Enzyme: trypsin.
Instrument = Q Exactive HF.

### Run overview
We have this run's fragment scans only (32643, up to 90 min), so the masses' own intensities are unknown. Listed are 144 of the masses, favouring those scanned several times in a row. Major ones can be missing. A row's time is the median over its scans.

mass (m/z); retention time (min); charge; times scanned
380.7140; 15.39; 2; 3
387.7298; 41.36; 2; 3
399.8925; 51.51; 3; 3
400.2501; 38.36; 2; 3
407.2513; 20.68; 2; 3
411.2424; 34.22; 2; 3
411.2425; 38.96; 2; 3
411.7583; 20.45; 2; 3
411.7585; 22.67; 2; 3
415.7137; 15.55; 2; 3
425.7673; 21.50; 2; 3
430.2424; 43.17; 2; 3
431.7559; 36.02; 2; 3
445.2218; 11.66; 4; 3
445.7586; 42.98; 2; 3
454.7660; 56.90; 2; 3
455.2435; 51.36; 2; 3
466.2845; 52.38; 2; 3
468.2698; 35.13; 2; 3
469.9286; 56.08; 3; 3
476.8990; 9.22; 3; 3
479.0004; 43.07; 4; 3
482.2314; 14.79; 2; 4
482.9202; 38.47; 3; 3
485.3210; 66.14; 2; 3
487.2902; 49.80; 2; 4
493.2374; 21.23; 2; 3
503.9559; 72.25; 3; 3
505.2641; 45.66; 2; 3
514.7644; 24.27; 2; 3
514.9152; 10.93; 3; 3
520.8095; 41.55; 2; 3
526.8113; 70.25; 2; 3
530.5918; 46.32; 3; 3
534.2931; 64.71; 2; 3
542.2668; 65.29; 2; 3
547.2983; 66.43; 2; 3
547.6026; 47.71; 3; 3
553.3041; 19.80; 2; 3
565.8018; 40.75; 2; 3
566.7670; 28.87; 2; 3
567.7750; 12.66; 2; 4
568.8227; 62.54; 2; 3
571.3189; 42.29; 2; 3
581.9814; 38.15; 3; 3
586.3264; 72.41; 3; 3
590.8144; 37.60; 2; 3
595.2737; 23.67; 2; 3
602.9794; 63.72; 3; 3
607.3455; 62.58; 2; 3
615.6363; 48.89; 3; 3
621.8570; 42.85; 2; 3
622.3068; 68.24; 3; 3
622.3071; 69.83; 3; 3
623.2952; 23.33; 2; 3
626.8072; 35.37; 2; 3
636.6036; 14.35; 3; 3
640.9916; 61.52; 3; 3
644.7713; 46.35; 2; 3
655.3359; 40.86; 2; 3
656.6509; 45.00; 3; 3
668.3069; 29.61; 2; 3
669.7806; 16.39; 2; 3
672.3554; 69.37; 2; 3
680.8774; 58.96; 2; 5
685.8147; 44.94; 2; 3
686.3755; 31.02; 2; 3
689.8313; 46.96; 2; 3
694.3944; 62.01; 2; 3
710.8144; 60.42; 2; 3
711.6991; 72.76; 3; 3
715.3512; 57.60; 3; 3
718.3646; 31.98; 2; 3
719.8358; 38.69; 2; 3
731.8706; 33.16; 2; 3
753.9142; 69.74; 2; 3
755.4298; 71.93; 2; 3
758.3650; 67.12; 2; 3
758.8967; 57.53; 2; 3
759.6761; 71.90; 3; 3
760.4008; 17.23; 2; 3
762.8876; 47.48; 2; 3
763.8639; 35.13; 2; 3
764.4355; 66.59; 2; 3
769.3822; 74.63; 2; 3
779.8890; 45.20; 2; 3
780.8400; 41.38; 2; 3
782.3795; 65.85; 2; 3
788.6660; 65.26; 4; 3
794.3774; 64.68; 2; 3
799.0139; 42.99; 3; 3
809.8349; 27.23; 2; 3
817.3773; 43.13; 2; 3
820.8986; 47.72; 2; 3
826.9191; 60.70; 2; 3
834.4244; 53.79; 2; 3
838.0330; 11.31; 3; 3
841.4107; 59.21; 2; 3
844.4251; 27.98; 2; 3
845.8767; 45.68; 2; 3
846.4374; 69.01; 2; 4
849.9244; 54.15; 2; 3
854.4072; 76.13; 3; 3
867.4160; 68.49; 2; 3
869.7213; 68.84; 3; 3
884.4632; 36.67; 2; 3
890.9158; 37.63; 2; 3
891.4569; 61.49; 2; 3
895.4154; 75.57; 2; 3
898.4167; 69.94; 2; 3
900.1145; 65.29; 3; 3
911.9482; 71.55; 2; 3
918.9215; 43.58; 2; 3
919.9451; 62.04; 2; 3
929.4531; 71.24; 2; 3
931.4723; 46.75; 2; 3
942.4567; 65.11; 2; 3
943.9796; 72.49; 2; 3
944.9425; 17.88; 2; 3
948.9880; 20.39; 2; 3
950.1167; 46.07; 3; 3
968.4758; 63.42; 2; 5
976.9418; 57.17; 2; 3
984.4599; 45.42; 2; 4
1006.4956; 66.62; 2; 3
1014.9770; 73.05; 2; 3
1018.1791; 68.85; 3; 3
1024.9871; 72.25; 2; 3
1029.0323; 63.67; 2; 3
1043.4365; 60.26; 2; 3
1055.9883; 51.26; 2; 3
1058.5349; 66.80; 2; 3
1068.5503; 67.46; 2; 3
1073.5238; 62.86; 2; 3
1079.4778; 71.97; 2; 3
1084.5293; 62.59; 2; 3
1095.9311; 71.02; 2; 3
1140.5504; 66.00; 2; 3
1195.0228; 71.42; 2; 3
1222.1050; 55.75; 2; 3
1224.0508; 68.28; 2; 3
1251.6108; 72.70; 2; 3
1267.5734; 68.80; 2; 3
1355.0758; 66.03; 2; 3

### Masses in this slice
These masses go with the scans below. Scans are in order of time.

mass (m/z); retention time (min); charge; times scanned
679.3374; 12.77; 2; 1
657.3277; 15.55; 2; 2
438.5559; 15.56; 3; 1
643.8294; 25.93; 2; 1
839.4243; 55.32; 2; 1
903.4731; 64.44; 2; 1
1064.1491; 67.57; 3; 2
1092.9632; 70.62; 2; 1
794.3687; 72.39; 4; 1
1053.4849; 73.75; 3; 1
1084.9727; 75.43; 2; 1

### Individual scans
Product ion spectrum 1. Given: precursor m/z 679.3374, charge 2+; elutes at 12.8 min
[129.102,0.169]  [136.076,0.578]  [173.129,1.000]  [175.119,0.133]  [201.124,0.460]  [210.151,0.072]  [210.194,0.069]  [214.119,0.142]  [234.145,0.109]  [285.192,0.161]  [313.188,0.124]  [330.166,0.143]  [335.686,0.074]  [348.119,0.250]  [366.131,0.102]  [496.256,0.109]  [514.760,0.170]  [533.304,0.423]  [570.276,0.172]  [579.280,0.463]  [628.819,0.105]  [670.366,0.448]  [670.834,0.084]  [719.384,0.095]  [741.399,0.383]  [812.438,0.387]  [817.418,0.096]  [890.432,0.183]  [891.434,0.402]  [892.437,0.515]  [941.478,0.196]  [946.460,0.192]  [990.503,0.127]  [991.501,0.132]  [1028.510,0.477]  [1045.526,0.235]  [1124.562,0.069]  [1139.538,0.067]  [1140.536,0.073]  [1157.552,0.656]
Fragment annotation:
175.119: y1 +R
533.304: y5
670.366: y6 +H
335.686: y6^2
741.399: y7 +A
812.438: y8 +A
941.478: y9 +E
1028.510: y10 +S
514.760: y10^2
1157.552: y11 +E
579.280: y11^2
201.124: b2 +SI
330.166: b3 +E
1139.538: y11-H2O
1140.536: y11-NH3
570.276: y11-H2O^2
173.129: a2
Putative peptide: SIESEAAHGTVTR
Probability correct: 99%

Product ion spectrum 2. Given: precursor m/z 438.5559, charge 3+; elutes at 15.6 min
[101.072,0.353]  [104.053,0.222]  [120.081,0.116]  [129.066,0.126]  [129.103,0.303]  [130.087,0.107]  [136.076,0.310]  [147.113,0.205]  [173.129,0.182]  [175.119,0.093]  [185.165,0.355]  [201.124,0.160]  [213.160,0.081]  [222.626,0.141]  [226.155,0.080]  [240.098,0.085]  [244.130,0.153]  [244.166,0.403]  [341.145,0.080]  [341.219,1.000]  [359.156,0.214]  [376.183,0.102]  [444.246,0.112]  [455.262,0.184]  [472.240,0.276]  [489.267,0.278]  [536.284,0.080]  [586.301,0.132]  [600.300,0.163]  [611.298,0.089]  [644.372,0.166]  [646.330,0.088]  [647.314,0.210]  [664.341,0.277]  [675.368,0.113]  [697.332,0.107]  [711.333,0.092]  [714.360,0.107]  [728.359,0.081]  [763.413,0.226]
Fragment annotation:
147.113: y1 +K
244.166: y2 +P
341.219: y3 +P
455.262: y4 +N
586.301: y5 +M
714.360: y6 +Q
244.130: b2 +KD
359.156: b3 +D
472.240: b4 +I
600.300: b5 +Q
728.359: b6 +Q
129.103: y1-H2O
130.087: y1-NH3
226.155: y2-H2O
697.332: y6-NH3
341.145: b3-H2O
711.333: b6-NH3
444.246: a4
101.072: Imm-Q
104.053: Imm-M
Putative peptide: KDDIQQMNPPK
Probability correct: 85%
Other candidates: KDDLQQMNPPK, probability 10%
I/L variants: identical fragment masses.

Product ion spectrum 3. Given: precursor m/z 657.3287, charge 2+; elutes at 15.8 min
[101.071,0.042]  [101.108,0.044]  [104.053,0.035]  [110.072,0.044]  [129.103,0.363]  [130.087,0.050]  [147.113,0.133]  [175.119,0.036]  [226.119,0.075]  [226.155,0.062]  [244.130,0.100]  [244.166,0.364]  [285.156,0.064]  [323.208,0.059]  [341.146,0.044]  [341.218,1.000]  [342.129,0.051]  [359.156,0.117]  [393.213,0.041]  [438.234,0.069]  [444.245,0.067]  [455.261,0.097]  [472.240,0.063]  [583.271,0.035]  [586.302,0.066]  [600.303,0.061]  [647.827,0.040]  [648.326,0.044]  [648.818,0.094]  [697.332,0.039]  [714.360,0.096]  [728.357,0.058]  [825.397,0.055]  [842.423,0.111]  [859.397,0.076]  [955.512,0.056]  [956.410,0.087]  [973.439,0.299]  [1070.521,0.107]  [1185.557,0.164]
Same neutral mass as scan 2, in a different charge state and at about the same time. Shared peaks include that scan's b5, b6, y1, y2, y3, y4, y5 and y6.
Fragment annotation:
147.113: y1 +K
244.166: y2 +P
341.218: y3 +P
455.261: y4 +N
586.302: y5 +M
714.360: y6 +Q
842.423: y7 +Q
955.512: y8 +I
1070.521: y9 +D
1185.557: y10 +D
244.130: b2 +KD
359.156: b3 +D
472.240: b4 +I
600.303: b5 +Q
728.357: b6 +Q
859.397: b7 +M
973.439: b8 +N
129.103: y1-H2O
130.087: y1-NH3
226.155: y2-H2O
323.208: y3-H2O
438.234: y4-NH3
697.332: y6-NH3
825.397: y7-NH3
226.119: b2-H2O
341.146: b3-H2O
342.129: b3-NH3
583.271: b5-NH3
956.410: b8-NH3
101.108: a1
444.245: a4
648.326: precursor-H2O^2
648.818: precursor-NH3^2
101.071: Imm-Q
104.053: Imm-M
Putative peptide: KDDIQQMNPPK
Probability correct: 85%
Other candidates: KDDLQQMNPPK, probability 10%
I/L variants: identical fragment masses.

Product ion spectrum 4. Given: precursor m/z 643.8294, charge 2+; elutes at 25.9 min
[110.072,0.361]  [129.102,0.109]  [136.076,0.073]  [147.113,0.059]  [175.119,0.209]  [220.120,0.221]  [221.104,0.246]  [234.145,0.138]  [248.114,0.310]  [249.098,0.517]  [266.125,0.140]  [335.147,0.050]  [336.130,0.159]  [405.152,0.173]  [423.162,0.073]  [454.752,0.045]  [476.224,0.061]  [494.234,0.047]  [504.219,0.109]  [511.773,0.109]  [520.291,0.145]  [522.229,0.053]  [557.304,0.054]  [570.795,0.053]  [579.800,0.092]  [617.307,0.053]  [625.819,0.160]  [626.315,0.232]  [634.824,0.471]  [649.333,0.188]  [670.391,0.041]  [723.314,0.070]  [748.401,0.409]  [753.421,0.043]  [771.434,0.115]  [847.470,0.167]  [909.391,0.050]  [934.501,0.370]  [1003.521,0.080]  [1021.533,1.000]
Fragment annotation:
175.119: y1 +R
520.291: y4 +TML
649.333: y5 +E
748.401: y6 +V
847.470: y7 +V
934.501: y8 +S
1021.533: y9 +S
579.800: y10^2 +H
266.125: b2 +QH
1003.521: y9-H2O
570.795: y10-H2O^2
248.114: b2-H2O
249.098: b2-NH3
335.147: b3-H2O
336.130: b3-NH3
423.162: b4-NH3
522.229: b5-NH3
634.824: precursor-H2O^2
110.072: Imm-H
Putative peptide: QHSSVVETMLR
Probability correct: 99%

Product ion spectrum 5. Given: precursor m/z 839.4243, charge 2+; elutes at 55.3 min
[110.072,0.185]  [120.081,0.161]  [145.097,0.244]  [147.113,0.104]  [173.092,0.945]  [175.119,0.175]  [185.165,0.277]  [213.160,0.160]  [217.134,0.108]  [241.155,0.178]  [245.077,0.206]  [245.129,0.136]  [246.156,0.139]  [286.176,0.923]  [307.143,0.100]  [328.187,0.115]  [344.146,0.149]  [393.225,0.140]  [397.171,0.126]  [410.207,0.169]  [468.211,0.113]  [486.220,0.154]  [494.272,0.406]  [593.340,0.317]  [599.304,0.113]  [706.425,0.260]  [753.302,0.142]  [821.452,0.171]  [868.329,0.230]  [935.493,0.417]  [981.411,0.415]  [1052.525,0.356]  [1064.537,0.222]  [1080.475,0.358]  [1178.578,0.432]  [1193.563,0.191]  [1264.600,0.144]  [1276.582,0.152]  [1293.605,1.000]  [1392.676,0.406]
Fragment annotation:
175.119: y1 +R
246.156: y2 +A
393.225: y3 +F
494.272: y4 +T
593.340: y5 +V
706.425: y6 +I
821.452: y7 +D
935.493: y8 +N
1064.537: y9 +E
1178.578: y10 +N
1293.605: y11 +D
1392.676: y12 +V
173.092: b2 +TA
286.176: b3 +L
1276.582: y11-NH3
145.097: a2
185.165: int LV-CO
213.160: int LV
328.187: int LVD
120.081: Imm-F
Putative peptide: TALVDNENDIVTFAR
Probability correct: 99%

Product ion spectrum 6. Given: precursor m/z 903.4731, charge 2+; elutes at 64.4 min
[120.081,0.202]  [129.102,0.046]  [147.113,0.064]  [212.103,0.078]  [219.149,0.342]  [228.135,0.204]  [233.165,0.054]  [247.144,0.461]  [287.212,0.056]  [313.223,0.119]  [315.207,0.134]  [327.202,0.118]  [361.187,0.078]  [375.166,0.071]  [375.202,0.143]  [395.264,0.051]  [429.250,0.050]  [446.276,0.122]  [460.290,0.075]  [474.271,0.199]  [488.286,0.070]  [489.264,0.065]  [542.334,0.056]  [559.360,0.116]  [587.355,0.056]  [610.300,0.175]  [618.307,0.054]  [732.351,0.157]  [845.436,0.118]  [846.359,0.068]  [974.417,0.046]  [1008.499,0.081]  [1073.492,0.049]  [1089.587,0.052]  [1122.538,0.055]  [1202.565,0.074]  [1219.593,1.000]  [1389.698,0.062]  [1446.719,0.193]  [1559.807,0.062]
Fragment annotation:
147.113: y1 +K
489.264: y4 +DQV
618.307: y5 +E
732.351: y6 +N
845.436: y7 +L
1008.499: y8 +Y
1122.538: y9 +N
1219.593: y10 +P
610.300: y10^2
1389.698: y12 +GL
1446.719: y13 +G
1559.807: y14 +I
247.144: b2 +VF
474.271: b5 +IGG
587.355: b6 +L
129.102: y1-H2O
1202.565: y10-NH3
219.149: a2
446.276: a5
559.360: a6
212.103: int PN
228.135: int LN
375.166: int PNY
375.202: int FIGG
120.081: Imm-F
Putative peptide: VFIGGLPNYLNEDQVK
Probability correct: 99%

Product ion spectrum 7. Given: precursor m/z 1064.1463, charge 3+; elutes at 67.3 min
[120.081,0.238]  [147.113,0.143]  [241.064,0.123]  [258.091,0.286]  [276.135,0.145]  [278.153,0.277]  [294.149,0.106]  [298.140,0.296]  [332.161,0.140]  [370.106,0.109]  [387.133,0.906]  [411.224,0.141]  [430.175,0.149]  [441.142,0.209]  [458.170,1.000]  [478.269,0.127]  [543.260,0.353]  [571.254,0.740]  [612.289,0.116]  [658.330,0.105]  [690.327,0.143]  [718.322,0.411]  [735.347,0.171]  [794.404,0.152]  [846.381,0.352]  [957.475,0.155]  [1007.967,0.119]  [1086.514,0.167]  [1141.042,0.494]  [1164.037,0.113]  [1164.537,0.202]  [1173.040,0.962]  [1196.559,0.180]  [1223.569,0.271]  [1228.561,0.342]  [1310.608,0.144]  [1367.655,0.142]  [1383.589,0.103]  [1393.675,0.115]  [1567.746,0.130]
Fragment annotation:
147.113: y1 +K
278.153: y2 +M
478.269: y4 +SI
957.475: y8
1086.514: y9 +E
1223.569: y10 +H
612.289: y10^2
1393.675: y12 +GL
1567.746: y14 +SS
1173.040: y21^2
258.091: b2 +C[+57.0215]P
387.133: b3 +E
458.170: b4 +A
1141.042: y21-CH4SO^2
1164.037: y21-H2O^2
1164.537: y21-NH3^2
1228.561: y22-NH3^2
430.175: a4
298.140: int PEA
332.161: int AM[+15.9949]L
120.081: Imm-F
Putative peptide: C[+57.0215]PEAM[+15.9949]LQPSFLGM[+15.9949]ESSGLHETTYNSIMK
Probability correct: 75%
Other candidates: C[+57.0215]PEALM[+15.9949]QPSFLGM[+15.9949]ESSGLHETTYNSIMK, probability 15%
These differ by one swap of neighbours.

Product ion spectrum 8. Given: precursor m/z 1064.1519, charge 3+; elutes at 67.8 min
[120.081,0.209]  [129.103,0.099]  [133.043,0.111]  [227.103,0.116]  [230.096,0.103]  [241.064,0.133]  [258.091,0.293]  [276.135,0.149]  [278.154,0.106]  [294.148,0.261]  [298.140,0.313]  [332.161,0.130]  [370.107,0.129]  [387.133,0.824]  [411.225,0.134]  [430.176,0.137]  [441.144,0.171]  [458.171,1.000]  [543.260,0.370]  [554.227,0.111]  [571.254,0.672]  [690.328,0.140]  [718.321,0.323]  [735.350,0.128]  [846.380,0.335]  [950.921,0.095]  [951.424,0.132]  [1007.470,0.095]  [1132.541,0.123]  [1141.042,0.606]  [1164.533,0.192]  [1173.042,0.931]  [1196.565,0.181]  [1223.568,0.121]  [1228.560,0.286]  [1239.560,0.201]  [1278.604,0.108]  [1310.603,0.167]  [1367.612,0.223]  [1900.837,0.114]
Fragment annotation:
294.148: y2 +M[+15.9949]K
1239.560: y10
1900.837: y17
950.921: y17^2
1007.470: y18^2 +L
1173.042: y21^2 +PSF
258.091: b2 +C[+57.0215]P
387.133: b3 +E
458.171: b4 +A
571.254: b5 +L
129.103: y1-H2O
1141.042: y21-CH4SO^2
1164.533: y21-NH3^2
1228.560: y22-NH3^2
133.043: a1
230.096: a2
430.176: a4
543.260: a5
227.103: int PE
298.140: int PEA
332.161: int PSF
411.225: int PEAL
120.081: Imm-F
951.424: y17^2 13C
Putative peptide: C[+57.0215]PEALM[+15.9949]QPSFLGMESSGLHETTYNSIM[+15.9949]K
Probability correct: 40%
Other candidates: C[+57.0215]PEAM[+15.9949]LQPSFLGMESSGLHETTYNSIM[+15.9949]K, probability 20%; C[+57.0215]PEAM[+15.9949]LQPSFLGM[+15.9949]ESSGLHETTYNSIMK, probability 10%

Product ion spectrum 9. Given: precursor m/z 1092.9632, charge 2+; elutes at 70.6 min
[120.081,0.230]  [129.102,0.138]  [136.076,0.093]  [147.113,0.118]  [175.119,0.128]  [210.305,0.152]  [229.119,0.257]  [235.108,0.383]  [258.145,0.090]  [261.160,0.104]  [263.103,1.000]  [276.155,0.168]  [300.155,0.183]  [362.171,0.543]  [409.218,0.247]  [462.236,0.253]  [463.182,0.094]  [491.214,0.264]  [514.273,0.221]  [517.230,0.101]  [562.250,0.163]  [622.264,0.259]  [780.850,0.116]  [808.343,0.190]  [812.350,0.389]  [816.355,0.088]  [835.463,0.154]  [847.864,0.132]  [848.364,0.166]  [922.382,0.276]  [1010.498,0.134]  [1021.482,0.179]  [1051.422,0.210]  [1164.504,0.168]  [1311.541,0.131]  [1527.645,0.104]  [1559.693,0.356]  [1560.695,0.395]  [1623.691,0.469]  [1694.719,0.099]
Fragment annotation:
147.113: y1 +K
276.155: y2 +E
462.236: y3 +W
622.264: y4 +C[+57.0215]
808.343: y5 +W
922.382: y6 +N
1051.422: y7 +E
1164.504: y8 +L
1311.541: y9 +M[+15.9949]
1623.691: y12 +PSQ
812.350: y12^2
1694.719: y13 +A
847.864: y13^2
263.103: b2 +DF
362.171: b3 +V
491.214: b4 +E
562.250: b5 +A
129.102: y1-H2O
258.145: y2-H2O
1559.693: y12-CH4SO
235.108: a2
229.119: int VE
300.155: int VEA
120.081: Imm-F
848.364: y13^2 13C
1560.695: y12-CH4SO 13C
Putative peptide: DFVEAPSQM[+15.9949]LENWC[+57.0215]WEK
Probability correct: 90%

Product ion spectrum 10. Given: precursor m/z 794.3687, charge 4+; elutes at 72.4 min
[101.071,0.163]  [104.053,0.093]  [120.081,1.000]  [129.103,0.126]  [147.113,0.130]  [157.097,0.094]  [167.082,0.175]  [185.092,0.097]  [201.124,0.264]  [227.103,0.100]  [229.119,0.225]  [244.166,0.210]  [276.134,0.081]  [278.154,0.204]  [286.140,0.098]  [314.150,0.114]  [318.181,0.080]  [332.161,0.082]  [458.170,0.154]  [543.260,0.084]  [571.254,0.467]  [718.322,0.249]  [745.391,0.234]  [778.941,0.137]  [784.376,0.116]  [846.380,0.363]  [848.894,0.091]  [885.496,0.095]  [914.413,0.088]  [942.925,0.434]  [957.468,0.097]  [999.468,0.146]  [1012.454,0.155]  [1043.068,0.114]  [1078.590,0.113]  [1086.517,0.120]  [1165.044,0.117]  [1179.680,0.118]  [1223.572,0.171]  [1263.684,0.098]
Fragment annotation:
147.113: y1 +K
278.154: y2 +M
957.468: y8
1086.517: y9 +E
1223.572: y10 +H
784.376: y14^2
848.894: y15^2 +E
914.413: y16^2 +M
942.925: y17^2 +G
999.468: y18^2 +L
1165.044: y21^2 +PSF
458.170: b4
129.103: y1-H2O
157.097: int PS-CO
167.082: int PS-H2O
185.092: int PS
201.124: int SI
227.103: int PE
318.181: int FLG
332.161: int AM[+15.9949]L
101.071: Imm-Q
104.053: Imm-M
120.081: Imm-F
Putative peptide: C[+57.0215]PEAM[+15.9949]LQPSFLGMESSGLHETTYNSIMK
Probability correct: 90%

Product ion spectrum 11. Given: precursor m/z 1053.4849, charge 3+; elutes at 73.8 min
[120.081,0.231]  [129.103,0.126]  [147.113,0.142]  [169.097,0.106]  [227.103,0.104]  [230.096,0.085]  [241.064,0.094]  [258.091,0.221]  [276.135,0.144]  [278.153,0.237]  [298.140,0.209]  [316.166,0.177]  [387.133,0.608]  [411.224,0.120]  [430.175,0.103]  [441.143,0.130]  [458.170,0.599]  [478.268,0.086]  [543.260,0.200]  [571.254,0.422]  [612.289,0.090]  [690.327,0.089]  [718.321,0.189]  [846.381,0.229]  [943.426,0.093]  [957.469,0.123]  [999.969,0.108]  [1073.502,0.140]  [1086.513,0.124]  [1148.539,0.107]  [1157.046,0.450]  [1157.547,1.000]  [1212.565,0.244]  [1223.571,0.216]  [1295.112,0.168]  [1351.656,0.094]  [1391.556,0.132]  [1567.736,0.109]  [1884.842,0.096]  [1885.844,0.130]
Compared with scan 10, the neutral mass is about 16.01 Da lighter. Recurring here: that scan's b4, y1, y2, y8, y9 and y10.
Fragment annotation:
147.113: y1 +K
278.153: y2 +M
478.268: y4 +SI
957.469: y8
1086.513: y9 +E
1223.571: y10 +H
612.289: y10^2
1567.736: y14
1884.842: y17 +GME
258.091: b2 +C[+57.0215]P
387.133: b3 +E
458.170: b4 +A
129.103: y1-H2O
230.096: a2
430.175: a4
298.140: int PEA
316.166: int AML
120.081: Imm-F
1885.844: y17 13C
Putative peptide: C[+57.0215]PEAMLQPSFLGMESSGLHETTYNSIMK
Probability correct: 85%

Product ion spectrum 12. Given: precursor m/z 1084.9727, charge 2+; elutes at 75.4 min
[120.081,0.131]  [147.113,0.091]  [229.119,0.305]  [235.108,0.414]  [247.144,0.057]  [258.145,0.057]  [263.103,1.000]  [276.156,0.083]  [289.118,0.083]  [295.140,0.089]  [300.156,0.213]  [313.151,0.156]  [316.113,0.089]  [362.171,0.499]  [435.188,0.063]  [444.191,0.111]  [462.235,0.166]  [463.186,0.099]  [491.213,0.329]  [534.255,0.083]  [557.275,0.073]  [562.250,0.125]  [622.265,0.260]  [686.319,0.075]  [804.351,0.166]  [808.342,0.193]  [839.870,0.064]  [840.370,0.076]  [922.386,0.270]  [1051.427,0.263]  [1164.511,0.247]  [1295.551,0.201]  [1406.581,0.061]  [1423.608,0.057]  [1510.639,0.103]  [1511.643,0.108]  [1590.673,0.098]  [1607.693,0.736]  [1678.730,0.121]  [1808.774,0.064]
Against scan 9, the neutral mass is about 15.98 Da lighter. Shared peaks include that scan's y1, y2, y3, y4, y5, y6, y7 and y8. Shifted by that mass, divided by the ion's charge: that scan's y9 to 1295.551, y12 to 1607.693, y12^2 to 804.351, y13 to 1678.730, y13^2 to 839.870.
Fragment annotation:
147.113: y1 +K
276.156: y2 +E
462.235: y3 +W
622.265: y4 +C[+57.0215]
808.342: y5 +W
922.386: y6 +N
1051.427: y7 +E
1164.511: y8 +L
1295.551: y9 +M
1423.608: y10 +Q
1510.639: y11 +S
1607.693: y12 +P
804.351: y12^2
1678.730: y13 +A
839.870: y13^2
263.103: b2 +DF
362.171: b3 +V
491.213: b4 +E
562.250: b5 +A
258.145: y2-H2O
1406.581: y10-NH3
1590.673: y12-NH3
235.108: a2
534.255: a5
229.119: int VE
247.144: int FV
295.140: int PSQ-H2O
300.156: int VEA
313.151: int PSQ
444.191: int PSQM
557.275: int PSQML
686.319: int PSQMLE
120.081: Imm-F
840.370: y13^2 13C
1511.643: y11 13C
Putative peptide: DFVEAPSQMLENWC[+57.0215]WEK
Probability correct: 99%

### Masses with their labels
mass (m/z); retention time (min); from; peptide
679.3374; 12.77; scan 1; SIESEAAHGTVTR
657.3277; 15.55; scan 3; KDDIQQMNPPK
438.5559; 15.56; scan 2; KDDIQQMNPPK
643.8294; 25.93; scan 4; QHSSVVETMLR
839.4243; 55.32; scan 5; TALVDNENDIVTFAR
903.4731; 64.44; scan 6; VFIGGLPNYLNEDQVK
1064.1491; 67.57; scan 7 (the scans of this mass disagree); C[+57.0215]PEAM[+15.9949]LQPSFLGM[+15.9949]ESSGLHETTYNSIMK (uncertain)
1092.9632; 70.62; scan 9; DFVEAPSQM[+15.9949]LENWC[+57.0215]WEK
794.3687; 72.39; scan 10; C[+57.0215]PEAM[+15.9949]LQPSFLGMESSGLHETTYNSIMK
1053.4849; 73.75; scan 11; C[+57.0215]PEAMLQPSFLGMESSGLHETTYNSIMK
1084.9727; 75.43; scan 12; DFVEAPSQMLENWC[+57.0215]WEK